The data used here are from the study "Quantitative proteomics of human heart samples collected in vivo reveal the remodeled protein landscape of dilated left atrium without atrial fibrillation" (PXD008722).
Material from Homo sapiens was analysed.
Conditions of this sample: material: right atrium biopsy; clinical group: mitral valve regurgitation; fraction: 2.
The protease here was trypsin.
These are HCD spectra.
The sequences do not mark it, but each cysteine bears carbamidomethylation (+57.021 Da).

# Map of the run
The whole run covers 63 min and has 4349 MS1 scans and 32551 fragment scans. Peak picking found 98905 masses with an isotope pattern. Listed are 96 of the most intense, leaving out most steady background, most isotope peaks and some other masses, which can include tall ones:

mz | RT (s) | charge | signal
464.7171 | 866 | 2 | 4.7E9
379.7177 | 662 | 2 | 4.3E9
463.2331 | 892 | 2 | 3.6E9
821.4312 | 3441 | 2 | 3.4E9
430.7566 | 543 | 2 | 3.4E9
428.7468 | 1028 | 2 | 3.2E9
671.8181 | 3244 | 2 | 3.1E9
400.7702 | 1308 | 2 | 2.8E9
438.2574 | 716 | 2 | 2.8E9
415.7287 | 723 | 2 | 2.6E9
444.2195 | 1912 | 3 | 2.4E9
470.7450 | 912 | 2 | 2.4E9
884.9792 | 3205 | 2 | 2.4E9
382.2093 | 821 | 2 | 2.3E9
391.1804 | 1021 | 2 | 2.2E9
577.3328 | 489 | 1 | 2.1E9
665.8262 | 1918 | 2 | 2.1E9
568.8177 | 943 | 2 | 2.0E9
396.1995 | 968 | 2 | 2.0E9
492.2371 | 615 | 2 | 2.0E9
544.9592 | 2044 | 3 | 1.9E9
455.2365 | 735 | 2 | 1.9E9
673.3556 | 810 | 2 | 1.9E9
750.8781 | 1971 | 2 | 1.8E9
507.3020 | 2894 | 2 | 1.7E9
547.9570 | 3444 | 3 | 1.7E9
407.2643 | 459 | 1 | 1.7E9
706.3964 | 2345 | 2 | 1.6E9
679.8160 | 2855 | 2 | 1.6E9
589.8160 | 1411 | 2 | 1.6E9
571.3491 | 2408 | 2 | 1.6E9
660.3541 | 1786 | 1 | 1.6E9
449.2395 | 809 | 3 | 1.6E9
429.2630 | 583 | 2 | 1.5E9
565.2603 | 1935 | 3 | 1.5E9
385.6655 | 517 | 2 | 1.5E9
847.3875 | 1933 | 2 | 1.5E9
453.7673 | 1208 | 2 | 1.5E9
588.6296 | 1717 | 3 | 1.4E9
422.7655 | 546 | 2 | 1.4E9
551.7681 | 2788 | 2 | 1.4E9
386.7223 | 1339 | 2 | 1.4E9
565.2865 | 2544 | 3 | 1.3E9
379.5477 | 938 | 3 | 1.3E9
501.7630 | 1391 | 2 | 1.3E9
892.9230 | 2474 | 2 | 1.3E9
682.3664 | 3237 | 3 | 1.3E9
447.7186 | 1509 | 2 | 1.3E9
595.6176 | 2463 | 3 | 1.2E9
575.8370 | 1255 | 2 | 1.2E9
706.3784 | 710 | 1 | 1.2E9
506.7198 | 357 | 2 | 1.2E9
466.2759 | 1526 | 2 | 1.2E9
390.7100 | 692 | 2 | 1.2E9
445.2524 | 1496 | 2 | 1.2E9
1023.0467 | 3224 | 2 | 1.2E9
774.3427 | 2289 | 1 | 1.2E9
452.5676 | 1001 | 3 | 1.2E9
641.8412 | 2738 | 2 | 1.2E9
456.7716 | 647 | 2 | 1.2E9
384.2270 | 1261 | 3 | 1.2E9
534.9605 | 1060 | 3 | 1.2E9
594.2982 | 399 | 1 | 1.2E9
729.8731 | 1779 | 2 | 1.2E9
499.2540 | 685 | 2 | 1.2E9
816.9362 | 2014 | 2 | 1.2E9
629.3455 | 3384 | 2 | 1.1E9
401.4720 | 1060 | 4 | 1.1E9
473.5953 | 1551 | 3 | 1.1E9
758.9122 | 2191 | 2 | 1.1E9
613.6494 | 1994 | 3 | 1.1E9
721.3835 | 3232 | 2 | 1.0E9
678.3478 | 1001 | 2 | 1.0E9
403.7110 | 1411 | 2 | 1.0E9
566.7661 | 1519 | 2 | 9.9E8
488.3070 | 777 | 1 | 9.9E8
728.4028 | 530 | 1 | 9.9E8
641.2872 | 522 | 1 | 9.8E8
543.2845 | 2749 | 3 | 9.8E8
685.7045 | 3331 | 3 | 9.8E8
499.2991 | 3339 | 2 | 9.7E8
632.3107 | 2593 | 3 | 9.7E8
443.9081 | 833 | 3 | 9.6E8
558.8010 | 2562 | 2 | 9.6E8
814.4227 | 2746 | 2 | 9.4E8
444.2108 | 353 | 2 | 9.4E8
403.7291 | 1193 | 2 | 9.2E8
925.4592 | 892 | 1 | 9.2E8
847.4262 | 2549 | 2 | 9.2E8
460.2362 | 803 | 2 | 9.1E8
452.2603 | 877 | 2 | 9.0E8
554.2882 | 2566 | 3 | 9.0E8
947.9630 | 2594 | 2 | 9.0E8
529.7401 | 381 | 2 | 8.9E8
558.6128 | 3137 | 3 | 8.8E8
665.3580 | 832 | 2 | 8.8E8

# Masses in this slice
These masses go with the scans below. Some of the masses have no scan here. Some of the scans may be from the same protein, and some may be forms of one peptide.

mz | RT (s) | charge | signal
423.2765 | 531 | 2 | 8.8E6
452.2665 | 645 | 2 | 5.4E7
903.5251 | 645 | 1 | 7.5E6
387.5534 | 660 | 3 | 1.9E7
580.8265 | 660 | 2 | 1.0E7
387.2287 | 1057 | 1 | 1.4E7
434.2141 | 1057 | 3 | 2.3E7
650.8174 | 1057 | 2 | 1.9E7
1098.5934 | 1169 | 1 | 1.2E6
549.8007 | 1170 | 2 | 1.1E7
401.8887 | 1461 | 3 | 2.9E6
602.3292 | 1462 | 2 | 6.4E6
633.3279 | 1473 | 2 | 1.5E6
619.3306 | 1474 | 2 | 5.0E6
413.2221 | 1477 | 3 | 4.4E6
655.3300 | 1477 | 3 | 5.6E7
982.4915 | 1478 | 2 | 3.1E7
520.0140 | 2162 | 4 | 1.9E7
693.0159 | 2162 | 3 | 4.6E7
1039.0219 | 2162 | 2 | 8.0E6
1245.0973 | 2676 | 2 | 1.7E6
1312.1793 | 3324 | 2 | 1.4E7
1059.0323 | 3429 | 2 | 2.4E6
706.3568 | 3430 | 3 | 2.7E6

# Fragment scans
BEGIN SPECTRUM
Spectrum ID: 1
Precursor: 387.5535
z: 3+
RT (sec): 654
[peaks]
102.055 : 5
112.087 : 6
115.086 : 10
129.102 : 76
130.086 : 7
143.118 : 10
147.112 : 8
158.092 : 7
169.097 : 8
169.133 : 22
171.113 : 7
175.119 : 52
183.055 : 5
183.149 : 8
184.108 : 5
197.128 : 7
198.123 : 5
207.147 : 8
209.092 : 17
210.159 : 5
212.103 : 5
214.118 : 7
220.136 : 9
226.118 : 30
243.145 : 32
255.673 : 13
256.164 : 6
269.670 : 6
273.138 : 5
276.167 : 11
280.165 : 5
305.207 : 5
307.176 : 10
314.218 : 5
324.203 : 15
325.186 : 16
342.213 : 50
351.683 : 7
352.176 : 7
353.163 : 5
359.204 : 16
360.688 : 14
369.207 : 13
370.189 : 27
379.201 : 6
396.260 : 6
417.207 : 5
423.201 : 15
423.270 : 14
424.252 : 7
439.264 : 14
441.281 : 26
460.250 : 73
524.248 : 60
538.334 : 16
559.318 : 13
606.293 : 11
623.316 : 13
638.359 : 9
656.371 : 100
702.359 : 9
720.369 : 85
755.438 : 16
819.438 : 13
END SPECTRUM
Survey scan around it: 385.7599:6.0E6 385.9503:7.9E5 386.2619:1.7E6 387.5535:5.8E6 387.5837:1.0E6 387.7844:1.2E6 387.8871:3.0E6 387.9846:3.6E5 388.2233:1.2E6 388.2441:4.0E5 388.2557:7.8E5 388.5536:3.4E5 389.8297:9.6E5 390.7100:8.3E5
Best match: VNKVPVTM(ox)TR
Estimated probability: 99%
Peak identities: R-NH3 immonium 112.087, y1-NH3 158.092, internal-VP-CO 169.133, y1 175.119, internal-VP 197.128, y3²⁺ 212.103, b2 214.118, internal-NK 243.145, b5²⁺ 269.670, y2 276.167, a3 314.218, b3-H2O 324.203, b3-NH3 325.186, b3 342.213, y6-H2O²⁺ 351.683, y6-NH3²⁺ 352.176, y3-CH4SO 359.204, y6²⁺ 360.688, y3 423.201, b4-H2O 423.270, b4-NH3 424.252, internal-NKVP 439.264, b4 441.281, y4-CH4SO 460.250, y4 524.248, b5 538.334, y5-CH4SO 559.318, y5-NH3 606.293, y5 623.316, y6-CH4SO 656.371, y6-H2O 702.359, y6 720.369, y7-CH4SO 755.438, y7 819.438

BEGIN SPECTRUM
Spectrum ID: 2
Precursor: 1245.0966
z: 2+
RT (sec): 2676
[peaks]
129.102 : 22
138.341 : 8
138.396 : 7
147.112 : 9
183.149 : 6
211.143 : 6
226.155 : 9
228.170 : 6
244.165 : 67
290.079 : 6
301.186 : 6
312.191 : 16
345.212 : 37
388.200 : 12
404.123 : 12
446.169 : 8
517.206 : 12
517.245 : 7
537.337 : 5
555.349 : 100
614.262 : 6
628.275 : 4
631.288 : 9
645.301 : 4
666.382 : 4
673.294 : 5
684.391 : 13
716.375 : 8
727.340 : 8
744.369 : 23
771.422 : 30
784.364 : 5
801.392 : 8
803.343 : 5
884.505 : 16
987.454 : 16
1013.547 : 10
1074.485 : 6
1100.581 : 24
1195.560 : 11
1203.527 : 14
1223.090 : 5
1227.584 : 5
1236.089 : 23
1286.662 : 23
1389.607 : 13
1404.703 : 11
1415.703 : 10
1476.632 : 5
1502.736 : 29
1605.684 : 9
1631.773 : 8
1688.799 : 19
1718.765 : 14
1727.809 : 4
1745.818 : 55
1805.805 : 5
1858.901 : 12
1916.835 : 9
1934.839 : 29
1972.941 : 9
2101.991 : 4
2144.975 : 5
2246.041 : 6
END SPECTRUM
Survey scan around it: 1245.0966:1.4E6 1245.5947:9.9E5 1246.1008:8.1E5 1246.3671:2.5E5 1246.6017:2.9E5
Best match: VKCENLGGESEWSEISEPITPK
Estimated probability: 99%
Peak identities: y1-H2O 129.102, y1 147.112, b2-NH3 211.143, y2-H2O 226.155, b2 228.170, y2 244.165, internal-CE 290.079, internal-PIT 312.191, y3 345.212, b3 388.200, internal-CEN 404.123, internal-CENL 517.206, b4 517.245, y5-H2O 537.337, y5 555.349, b5-NH3 614.262, b5 631.288, y6-H2O 666.382, y6 684.391, a6 716.375, b6-NH3 727.340, b6 744.369, y7 771.422, b7-NH3 784.364, b7 801.392, b14²⁺ 803.343, y8 884.505, b9 987.454, y9 1013.547, b10 1074.485, y10 1100.581, y21²⁺ 1195.560, b11 1203.527, precursor-H2O²⁺ 1236.089, y11 1286.662, b12 1389.607, y12 1415.703, b13 1476.632, y13 1502.736, b14 1605.684, y14 1631.773, y15 1688.799, b15 1718.765, y16-H2O 1727.809, y16 1745.818, b16 1805.805, y17 1858.901, b17-H2O 1916.835, b17 1934.839, y18 1972.941, y19 2101.991, b19 2144.975, b20 2246.041

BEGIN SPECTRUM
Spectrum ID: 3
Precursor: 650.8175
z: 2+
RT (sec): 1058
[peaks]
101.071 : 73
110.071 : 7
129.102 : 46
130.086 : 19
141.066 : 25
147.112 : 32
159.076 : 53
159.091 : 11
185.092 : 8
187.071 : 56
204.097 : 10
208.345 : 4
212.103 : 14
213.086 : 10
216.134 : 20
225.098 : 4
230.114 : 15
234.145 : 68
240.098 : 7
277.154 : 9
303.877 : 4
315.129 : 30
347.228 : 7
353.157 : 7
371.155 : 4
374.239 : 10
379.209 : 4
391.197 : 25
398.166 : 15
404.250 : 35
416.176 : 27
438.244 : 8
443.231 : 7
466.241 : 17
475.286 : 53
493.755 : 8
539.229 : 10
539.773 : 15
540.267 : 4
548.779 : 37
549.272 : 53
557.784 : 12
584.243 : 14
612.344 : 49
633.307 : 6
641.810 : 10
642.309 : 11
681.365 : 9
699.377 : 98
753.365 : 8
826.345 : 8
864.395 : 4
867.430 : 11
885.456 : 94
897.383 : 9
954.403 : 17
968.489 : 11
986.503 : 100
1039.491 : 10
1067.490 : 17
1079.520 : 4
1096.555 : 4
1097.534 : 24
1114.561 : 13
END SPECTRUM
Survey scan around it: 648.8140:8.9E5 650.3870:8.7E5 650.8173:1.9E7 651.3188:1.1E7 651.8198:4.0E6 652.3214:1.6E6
Best match: GEQTWSHAGISK
Estimated probability: 99%
Peak identities: Q immonium 101.071, H immonium 110.071, y1-H2O 129.102, y1-NH3 130.086, y1 147.112, a2 159.076, W immonium 159.091, b2 187.071, internal-QT-H2O 212.103, y2-H2O 216.134, internal-SH 225.098, internal-QT 230.114, y2 234.145, b3 315.129, y3 347.228, internal-SHAG 353.157, internal-HAGI 379.209, b4-H2O 398.166, y4 404.250, b4 416.176, y8²⁺ 443.231, y5 475.286, y9²⁺ 493.755, y10-H2O²⁺ 548.779, y10-NH3²⁺ 549.272, y10²⁺ 557.784, b5-H2O 584.243, y6 612.344, precursor-H2O²⁺ 641.810, precursor-NH3²⁺ 642.309, y7-H2O 681.365, y7 699.377, b7 826.345, y8 885.456, b8 897.383, b9 954.403, y9-H2O 968.489, y9 986.503, a10 1039.491, b10 1067.490, y10-H2O 1096.555, y10-NH3 1097.534, y10 1114.561

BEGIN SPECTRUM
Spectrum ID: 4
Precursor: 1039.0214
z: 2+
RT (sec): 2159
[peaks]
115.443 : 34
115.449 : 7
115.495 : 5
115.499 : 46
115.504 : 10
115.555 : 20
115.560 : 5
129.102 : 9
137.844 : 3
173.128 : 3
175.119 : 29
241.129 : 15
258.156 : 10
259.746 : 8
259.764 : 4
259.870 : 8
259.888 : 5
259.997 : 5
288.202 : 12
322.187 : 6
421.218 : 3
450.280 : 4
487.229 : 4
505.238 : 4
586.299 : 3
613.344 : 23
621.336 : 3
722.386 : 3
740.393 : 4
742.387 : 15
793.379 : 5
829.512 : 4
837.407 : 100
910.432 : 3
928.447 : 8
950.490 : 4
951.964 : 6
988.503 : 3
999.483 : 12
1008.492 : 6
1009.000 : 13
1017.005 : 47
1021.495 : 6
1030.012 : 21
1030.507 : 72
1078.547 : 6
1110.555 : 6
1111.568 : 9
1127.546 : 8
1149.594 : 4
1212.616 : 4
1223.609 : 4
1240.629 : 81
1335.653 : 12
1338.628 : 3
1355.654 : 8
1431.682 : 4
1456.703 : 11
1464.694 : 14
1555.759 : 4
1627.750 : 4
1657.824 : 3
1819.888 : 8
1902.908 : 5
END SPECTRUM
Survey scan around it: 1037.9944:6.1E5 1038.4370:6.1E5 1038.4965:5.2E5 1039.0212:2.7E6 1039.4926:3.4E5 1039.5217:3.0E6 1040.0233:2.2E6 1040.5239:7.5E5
Best match: TRYTVTDLQAGEEYKFR
Estimated probability: 99%
Peak identities: y1 175.119, b2-NH3 241.129, b2 258.156, y2 322.187, b3 421.218, y3 450.280, b4-NH3 505.238, y4 613.344, b5 621.336, b6 722.386, y5 742.387, b7 837.407, y7 928.447, b8 950.490, b16²⁺ 951.964, y16²⁺ 988.503, y8 999.483, precursor-H2O²⁺ 1030.012, precursor-NH3²⁺ 1030.507, b9 1078.547, y9 1127.546, b10 1149.594, y10-NH3 1223.609, y10 1240.629, b12 1335.653, y11-NH3 1338.628, y11 1355.654, y12 1456.703, b13 1464.694, y13 1555.759, b14 1627.750, y15 1819.888, b16 1902.908

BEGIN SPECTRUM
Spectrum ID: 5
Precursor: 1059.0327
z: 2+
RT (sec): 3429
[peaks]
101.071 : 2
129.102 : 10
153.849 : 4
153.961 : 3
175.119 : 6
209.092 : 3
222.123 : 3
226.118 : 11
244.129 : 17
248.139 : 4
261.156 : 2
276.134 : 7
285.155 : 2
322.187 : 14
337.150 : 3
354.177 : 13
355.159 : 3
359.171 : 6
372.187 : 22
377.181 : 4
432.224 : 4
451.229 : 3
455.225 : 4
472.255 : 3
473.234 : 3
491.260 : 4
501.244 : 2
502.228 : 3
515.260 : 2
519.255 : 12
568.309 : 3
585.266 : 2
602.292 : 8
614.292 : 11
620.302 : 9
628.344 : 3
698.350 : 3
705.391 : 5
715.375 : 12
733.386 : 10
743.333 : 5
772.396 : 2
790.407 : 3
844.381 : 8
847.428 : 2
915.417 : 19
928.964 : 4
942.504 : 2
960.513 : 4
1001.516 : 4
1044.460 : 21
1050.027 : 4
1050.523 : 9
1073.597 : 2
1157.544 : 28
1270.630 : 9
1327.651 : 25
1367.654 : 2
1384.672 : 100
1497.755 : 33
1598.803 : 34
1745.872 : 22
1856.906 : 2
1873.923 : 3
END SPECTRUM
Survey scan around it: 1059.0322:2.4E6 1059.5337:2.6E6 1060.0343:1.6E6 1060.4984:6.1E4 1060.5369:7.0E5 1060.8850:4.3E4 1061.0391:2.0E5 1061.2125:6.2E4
Best match: DKQFTIGGLLEATEYEFR
Estimated probability: 99%
Peak identities: Q immonium 101.071, y1 175.119, b2-H2O 226.118, b2 244.129, internal-QF-CO 248.139, internal-QF 276.134, y2 322.187, b3-H2O 354.177, b3-NH3 355.159, internal-QFT-H2O 359.171, b3 372.187, internal-QFT 377.181, y3 451.229, a4 491.260, b4-H2O 501.244, b4-NH3 502.228, b4 519.255, b5-H2O 602.292, y4 614.292, b5 620.302, a6 705.391, b6-H2O 715.375, b6 733.386, y5 743.333, b7-H2O 772.396, b7 790.407, y6 844.381, b8 847.428, y7 915.417, y16-NH3²⁺ 928.964, b9-H2O 942.504, b9 960.513, y17²⁺ 1001.516, y8 1044.460, precursor-H2O²⁺ 1050.027, precursor-NH3²⁺ 1050.523, b10 1073.597, y9 1157.544, y10 1270.630, y11 1327.651, y12-NH3 1367.654, y12 1384.672, y13 1497.755, y14 1598.803, y15 1745.872, y16-NH3 1856.906, y16 1873.923

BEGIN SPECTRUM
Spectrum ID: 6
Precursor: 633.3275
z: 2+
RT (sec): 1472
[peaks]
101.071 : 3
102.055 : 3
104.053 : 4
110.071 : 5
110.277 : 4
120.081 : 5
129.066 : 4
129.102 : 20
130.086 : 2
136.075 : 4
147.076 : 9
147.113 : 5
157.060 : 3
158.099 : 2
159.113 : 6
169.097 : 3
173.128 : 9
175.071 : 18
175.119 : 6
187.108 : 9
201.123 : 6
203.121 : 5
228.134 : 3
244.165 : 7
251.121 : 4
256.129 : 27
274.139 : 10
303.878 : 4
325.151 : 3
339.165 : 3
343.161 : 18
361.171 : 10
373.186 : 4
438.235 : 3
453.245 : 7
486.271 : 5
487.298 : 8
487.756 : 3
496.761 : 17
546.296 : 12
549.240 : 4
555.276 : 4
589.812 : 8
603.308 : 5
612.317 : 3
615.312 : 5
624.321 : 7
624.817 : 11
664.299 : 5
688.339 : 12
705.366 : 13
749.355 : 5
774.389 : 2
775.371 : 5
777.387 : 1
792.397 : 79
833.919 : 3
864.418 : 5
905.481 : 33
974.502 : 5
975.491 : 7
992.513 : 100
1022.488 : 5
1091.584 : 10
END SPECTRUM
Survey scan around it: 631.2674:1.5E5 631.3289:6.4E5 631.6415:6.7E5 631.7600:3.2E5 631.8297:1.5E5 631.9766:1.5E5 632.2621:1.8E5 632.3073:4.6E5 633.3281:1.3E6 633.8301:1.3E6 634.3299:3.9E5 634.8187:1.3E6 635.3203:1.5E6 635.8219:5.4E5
Best match: SSVSLSW(diox)SRPK
Estimated probability: 90%
Peak identities: y1-H2O 129.102, y1-NH3 130.086, a2 147.076, y1 147.113, b2-H2O 157.060, internal-SV-CO 159.113, internal-SV-H2O 169.097, internal-SL-CO 173.128, b2 175.071, internal-SV 187.108, internal-SL 201.123, y2 244.165, b3-H2O 256.129, b3 274.139, b4-H2O 343.161, b4 361.171, y7²⁺ 453.245, y4 487.298, y8-H2O²⁺ 487.756, y8²⁺ 496.761, y9²⁺ 546.296, internal-SW(diox)SR 549.240, y10²⁺ 589.812, precursor-H2O²⁺ 624.321, precursor-NH3²⁺ 624.817, y5-NH3 688.339, y5 705.366, y6-H2O 774.389, y6-NH3 775.371, y6 792.397, y7 905.481, y8-H2O 974.502, y8-NH3 975.491, y8 992.513, b9 1022.488, y9 1091.584

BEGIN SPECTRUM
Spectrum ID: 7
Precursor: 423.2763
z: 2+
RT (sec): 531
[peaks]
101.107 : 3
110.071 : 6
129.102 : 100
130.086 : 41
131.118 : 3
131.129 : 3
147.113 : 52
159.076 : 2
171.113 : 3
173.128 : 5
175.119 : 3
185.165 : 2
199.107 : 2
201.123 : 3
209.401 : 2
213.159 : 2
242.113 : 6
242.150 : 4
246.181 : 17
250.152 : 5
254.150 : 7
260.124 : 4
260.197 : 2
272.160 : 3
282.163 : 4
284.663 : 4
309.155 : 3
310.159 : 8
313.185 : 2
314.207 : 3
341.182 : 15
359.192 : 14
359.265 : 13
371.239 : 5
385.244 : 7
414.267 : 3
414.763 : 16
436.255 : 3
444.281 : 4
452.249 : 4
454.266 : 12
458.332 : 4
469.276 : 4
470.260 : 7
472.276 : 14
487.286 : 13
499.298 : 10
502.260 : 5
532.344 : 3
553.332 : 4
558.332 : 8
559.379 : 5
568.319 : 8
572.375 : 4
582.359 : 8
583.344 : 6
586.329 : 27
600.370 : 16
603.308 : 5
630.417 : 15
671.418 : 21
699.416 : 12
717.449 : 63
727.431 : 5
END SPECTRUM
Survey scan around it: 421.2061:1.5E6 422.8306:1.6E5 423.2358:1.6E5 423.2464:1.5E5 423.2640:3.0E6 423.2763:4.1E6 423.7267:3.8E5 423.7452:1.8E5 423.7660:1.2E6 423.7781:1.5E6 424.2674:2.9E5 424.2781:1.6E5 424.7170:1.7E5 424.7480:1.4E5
Best match: KSATVLVK
Estimated probability: 99%
Peak identities: a1 101.107, y1-H2O 129.102, y1-NH3 130.086, y1 147.113, internal-SA 159.076, internal-TV-CO 173.128, internal-VL-CO 185.165, b2-NH3 199.107, internal-TV 201.123, internal-VL 213.159, internal-SAT-H2O 242.113, y2 246.181, internal-ATV-H2O 254.150, internal-SAT 260.124, internal-ATV 272.160, internal-TVL 314.207, internal-SATV 359.192, y3 359.265, internal-ATVL 385.244, precursor-H2O²⁺ 414.267, precursor-NH3²⁺ 414.763, y4 458.332, b5-H2O 469.276, b5-NH3 470.260, b5 487.286, y5 559.379, a6 572.375, b6-H2O 582.359, b6-NH3 583.344, b6 600.370, y6 630.417, y7 717.449

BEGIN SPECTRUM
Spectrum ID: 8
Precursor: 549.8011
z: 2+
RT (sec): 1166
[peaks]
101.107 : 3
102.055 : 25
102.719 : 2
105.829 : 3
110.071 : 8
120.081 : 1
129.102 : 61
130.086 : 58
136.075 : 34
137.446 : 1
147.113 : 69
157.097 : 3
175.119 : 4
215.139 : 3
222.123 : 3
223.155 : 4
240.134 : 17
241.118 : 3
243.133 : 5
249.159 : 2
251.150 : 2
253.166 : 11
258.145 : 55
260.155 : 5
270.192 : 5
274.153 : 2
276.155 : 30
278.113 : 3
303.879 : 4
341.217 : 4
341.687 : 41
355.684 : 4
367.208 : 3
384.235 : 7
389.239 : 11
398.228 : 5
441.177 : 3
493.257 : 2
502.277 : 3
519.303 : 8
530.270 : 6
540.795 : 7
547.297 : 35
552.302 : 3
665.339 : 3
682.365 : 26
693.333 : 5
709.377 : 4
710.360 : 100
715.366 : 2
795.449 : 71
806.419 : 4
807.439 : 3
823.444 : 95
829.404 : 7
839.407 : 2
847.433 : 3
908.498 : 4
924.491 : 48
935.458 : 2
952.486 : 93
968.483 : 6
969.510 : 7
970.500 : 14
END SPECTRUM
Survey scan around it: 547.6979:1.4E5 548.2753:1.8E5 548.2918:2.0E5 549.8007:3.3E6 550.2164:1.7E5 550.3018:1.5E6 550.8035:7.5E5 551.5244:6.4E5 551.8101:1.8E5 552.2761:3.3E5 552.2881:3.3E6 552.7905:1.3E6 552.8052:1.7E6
Best match: IRNYYLEK
Estimated probability: 99%
Peak identities: K immonium 101.107, E immonium 102.055, y1-H2O 129.102, y1-NH3 130.086, Y immonium 136.075, y1 147.113, internal-LE-CO 215.139, internal-LE 243.133, b2-NH3 253.166, y2-H2O 258.145, b2 270.192, b4²⁺ 274.153, y2 276.155, internal-NY 278.113, b5²⁺ 355.684, b3-NH3 367.208, b3 384.235, y3 389.239, internal-NYY 441.177, y7²⁺ 493.257, a4 519.303, b4-NH3 530.270, precursor-H2O²⁺ 540.795, b4 547.297, y4 552.302, a5 682.365, b5-NH3 693.333, b5 710.360, y5 715.366, a6 795.449, b6-NH3 806.419, b6 823.444, y6 829.404, a7 924.491, b7-NH3 935.458, b7 952.486, y7-NH3 968.483

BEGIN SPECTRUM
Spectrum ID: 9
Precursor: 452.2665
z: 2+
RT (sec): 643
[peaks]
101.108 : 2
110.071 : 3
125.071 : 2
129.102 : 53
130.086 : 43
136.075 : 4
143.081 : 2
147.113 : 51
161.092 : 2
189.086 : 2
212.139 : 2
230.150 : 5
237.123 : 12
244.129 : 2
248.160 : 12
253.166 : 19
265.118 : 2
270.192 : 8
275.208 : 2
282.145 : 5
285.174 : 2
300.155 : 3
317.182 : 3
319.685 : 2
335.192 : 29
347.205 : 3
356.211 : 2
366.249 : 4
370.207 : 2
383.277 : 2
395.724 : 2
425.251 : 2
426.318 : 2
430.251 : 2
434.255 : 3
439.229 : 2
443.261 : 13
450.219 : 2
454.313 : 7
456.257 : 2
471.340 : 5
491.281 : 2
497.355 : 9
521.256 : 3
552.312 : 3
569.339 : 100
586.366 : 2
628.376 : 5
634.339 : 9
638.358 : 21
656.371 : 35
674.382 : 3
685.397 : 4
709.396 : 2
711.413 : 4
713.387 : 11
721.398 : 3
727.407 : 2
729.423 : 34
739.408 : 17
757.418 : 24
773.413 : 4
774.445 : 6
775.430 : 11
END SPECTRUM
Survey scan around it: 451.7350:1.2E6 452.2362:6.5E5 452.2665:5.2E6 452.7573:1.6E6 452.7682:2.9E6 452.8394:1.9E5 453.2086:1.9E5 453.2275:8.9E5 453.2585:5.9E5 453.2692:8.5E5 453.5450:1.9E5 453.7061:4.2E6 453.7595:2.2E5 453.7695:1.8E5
Best match: IRIADSTK
Estimated probability: 99%
Peak identities: K immonium 101.108, y1-H2O 129.102, y1-NH3 130.086, y1 147.113, internal-ST-CO 161.092, internal-ST 189.086, y2-H2O 230.150, y2 248.160, b2-NH3 253.166, b2 270.192, b5²⁺ 285.174, internal-IAD 300.155, y3-H2O 317.182, b6-H2O²⁺ 319.685, y3 335.192, b3-NH3 366.249, b7-H2O²⁺ 370.207, b3 383.277, y7²⁺ 395.724, a4 426.318, precursor-H2O²⁺ 443.261, y4 450.219, b4 454.313, internal-RIAD 456.257, y5 521.256, b5-NH3 552.312, b5 569.339, a6 628.376, y6 634.339, b6-H2O 638.358, b6 656.371, a7 729.423, b7-H2O 739.408, b7 757.418, y7-NH3 773.413

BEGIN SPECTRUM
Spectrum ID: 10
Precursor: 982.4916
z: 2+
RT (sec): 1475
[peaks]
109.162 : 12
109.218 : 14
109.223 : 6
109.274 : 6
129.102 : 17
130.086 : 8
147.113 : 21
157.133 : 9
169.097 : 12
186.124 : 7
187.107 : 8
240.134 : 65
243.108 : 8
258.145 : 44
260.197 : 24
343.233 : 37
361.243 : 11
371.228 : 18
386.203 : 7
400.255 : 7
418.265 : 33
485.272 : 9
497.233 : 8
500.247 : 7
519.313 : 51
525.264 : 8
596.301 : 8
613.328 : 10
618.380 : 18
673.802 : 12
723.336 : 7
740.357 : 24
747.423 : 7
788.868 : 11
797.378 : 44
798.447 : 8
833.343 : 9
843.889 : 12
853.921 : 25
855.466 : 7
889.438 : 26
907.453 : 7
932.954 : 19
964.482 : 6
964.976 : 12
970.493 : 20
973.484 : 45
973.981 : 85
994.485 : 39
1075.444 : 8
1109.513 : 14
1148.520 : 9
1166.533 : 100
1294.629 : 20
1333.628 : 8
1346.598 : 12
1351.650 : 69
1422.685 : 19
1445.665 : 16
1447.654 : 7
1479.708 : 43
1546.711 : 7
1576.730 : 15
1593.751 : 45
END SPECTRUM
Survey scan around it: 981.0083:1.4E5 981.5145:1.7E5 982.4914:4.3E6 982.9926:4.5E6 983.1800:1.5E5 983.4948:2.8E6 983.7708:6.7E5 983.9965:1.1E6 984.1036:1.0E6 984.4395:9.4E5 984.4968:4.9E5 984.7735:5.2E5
Best match: VSAINGAGKGDSCEVTGTIK
Estimated probability: 99%
Peak identities: y1-H2O 129.102, y1-NH3 130.086, y1 147.113, b2-H2O 169.097, internal-GK 186.124, b2 187.107, b3-H2O 240.134, internal-NGA 243.108, b3 258.145, y2 260.197, y3-H2O 343.233, y3 361.243, b4 371.228, internal-SAIN 386.203, y4-H2O 400.255, y4 418.265, b5 485.272, y5 519.313, b6-NH3 525.264, b7-NH3 596.301, b7 613.328, y6 618.380, b14²⁺ 673.802, b15²⁺ 723.336, y15²⁺ 740.357, y7 747.423, y16-NH3²⁺ 788.868, y16²⁺ 797.378, b9 798.447, b18-H2O²⁺ 843.889, y17²⁺ 853.921, b10 855.466, y18²⁺ 889.438, y8 907.453, y19²⁺ 932.954, b11 970.493, precursor-H2O²⁺ 973.484, precursor-NH3²⁺ 973.981, y9 994.485, y10 1109.513, y11-H2O 1148.520, y11 1166.533, y12 1294.629, y13-H2O 1333.628, b14 1346.598, y13 1351.650, y14 1422.685, b15 1445.665, y15 1479.708, b16 1546.711, y16-NH3 1576.730, y16 1593.751

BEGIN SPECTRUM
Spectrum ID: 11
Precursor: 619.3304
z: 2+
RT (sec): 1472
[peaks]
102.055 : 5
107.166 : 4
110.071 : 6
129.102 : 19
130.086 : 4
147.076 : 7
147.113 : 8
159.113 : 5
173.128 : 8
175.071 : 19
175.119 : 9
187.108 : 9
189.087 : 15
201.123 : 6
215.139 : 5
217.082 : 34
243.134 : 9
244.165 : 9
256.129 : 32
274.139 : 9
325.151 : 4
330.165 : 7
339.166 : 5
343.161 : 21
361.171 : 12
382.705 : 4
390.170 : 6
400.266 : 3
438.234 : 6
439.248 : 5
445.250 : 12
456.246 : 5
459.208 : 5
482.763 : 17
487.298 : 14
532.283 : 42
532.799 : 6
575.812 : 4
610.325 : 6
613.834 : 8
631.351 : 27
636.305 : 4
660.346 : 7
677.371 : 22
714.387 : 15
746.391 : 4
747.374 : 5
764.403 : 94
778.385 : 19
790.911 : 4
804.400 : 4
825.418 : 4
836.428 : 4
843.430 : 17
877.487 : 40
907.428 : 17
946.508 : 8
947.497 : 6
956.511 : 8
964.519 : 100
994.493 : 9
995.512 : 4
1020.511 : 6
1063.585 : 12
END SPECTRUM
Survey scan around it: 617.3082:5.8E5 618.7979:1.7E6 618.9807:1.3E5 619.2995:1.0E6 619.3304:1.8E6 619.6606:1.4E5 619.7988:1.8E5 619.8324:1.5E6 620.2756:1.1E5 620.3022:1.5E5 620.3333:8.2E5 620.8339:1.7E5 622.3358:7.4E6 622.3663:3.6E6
Compared with scan 6, the neutral mass is about 27.99 Da lighter. Shared peaks include scan 6's b2, b3, b4, y1, y2 and y4. Moved by the same mass, divided by the ion's charge: that scan's b9 to 994.493, y5 to 677.371, y6 to 764.403, y7 to 877.487, y7²⁺ to 439.248.
Best match: SSVSLSW(kyn)SRPK
Estimated probability: 90%
Peak identities: y1-H2O 129.102, y1-NH3 130.086, a2 147.076, y1 147.113, internal-SV-CO 159.113, internal-SL-CO 173.128, b2 175.071, internal-SV 187.108, internal-SL 201.123, y2 244.165, b3-H2O 256.129, b3 274.139, b4-H2O 343.161, b4 361.171, y6²⁺ 382.705, y3 400.266, y7²⁺ 439.248, b5-H2O 456.246, y8²⁺ 482.763, y4 487.298, y10²⁺ 575.812, precursor-H2O²⁺ 610.325, y5-NH3 660.346, y5 677.371, y6-H2O 746.391, y6-NH3 747.374, y6 764.403, y7 877.487, y8-H2O 946.508, y8-NH3 947.497, y8 964.519, b9 994.493, y9 1063.585

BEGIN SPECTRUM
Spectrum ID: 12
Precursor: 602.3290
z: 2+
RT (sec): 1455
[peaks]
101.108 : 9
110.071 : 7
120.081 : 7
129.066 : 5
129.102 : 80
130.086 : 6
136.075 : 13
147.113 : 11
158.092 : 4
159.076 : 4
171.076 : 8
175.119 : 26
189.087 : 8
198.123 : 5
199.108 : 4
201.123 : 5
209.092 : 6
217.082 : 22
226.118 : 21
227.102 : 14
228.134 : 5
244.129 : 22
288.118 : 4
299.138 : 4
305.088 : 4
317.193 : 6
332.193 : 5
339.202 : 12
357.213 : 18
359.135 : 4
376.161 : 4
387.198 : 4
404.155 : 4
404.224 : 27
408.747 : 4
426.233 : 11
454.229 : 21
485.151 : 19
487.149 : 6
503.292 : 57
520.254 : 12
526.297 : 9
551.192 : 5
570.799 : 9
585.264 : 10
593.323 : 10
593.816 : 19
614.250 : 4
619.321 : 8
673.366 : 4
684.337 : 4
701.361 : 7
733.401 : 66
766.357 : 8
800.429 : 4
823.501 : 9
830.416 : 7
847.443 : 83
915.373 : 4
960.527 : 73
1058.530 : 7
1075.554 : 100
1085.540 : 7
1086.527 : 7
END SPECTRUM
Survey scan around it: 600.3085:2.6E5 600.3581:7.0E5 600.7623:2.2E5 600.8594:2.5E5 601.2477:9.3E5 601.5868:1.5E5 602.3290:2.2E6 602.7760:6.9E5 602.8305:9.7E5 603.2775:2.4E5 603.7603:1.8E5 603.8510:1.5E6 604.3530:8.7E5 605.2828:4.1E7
Best match: KDLNMVVSAAR
Estimated probability: 99%
Peak identities: a1 101.108, y1-NH3 158.092, internal-SA 159.076, y1 175.119, b2-H2O 226.118, b2-NH3 227.102, internal-LN 228.134, b2 244.129, y3 317.193, b3-H2O 339.202, b3 357.213, y4-NH3 387.198, y4 404.224, b4-NH3 454.229, y5 503.292, b5-NH3 585.264, precursor-H2O²⁺ 593.323, precursor-NH3²⁺ 593.816, a6 673.366, b6-NH3 684.337, b6 701.361, y7 733.401, b7 800.429, y8-NH3 830.416, y8 847.443, y9 960.527, y10-NH3 1058.530, y10 1075.554

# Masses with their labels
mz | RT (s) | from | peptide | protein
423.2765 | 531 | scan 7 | KSATVLVK | TTN
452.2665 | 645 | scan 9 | IRIADSTK | TTN
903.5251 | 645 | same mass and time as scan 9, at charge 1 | IRIADSTK | TTN
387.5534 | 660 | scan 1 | VNKVPVTM(ox)TR | TTN
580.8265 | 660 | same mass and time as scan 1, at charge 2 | VNKVPVTM(ox)TR | TTN
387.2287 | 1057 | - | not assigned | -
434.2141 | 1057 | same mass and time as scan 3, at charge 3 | GEQTWSHAGISK | TTN
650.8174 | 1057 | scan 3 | GEQTWSHAGISK | TTN
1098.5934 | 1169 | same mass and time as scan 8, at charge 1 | IRNYYLEK | TTN
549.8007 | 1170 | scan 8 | IRNYYLEK | TTN
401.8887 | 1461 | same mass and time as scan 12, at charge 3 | KDLNMVVSAAR | TTN
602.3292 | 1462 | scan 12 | KDLNMVVSAAR | TTN
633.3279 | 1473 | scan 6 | SSVSLSW(diox)SRPK | TTN
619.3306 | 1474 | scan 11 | SSVSLSW(kyn)SRPK | TTN
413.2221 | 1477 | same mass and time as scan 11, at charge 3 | SSVSLSW(kyn)SRPK | TTN
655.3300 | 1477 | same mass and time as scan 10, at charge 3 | VSAINGAGKGDSCEVTGTIK | TTN
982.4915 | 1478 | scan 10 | VSAINGAGKGDSCEVTGTIK | TTN
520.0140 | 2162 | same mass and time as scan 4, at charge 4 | TRYTVTDLQAGEEYKFR | TTN
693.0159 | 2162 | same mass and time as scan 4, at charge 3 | TRYTVTDLQAGEEYKFR | TTN
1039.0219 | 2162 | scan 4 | TRYTVTDLQAGEEYKFR | TTN
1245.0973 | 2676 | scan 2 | VKCENLGGESEWSEISEPITPK | TTN
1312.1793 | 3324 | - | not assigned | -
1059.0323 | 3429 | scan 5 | DKQFTIGGLLEATEYEFR | TTN
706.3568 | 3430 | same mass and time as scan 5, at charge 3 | DKQFTIGGLLEATEYEFR | TTN

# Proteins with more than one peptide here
- Scans 1, 2, 3, 4, 5, 6, 7, 8, 9, 10, 11 and 12: 11 peptides of Titin (TTN, Q8WZ42). These scans cover residues 28100-28107, 28432-28443, 29238-29274, 30453-30460, 30908-30917, 31271-31281, 31414-31431, 31783-31790, 31826-31847 and 32459-32469 of its 34350 residues.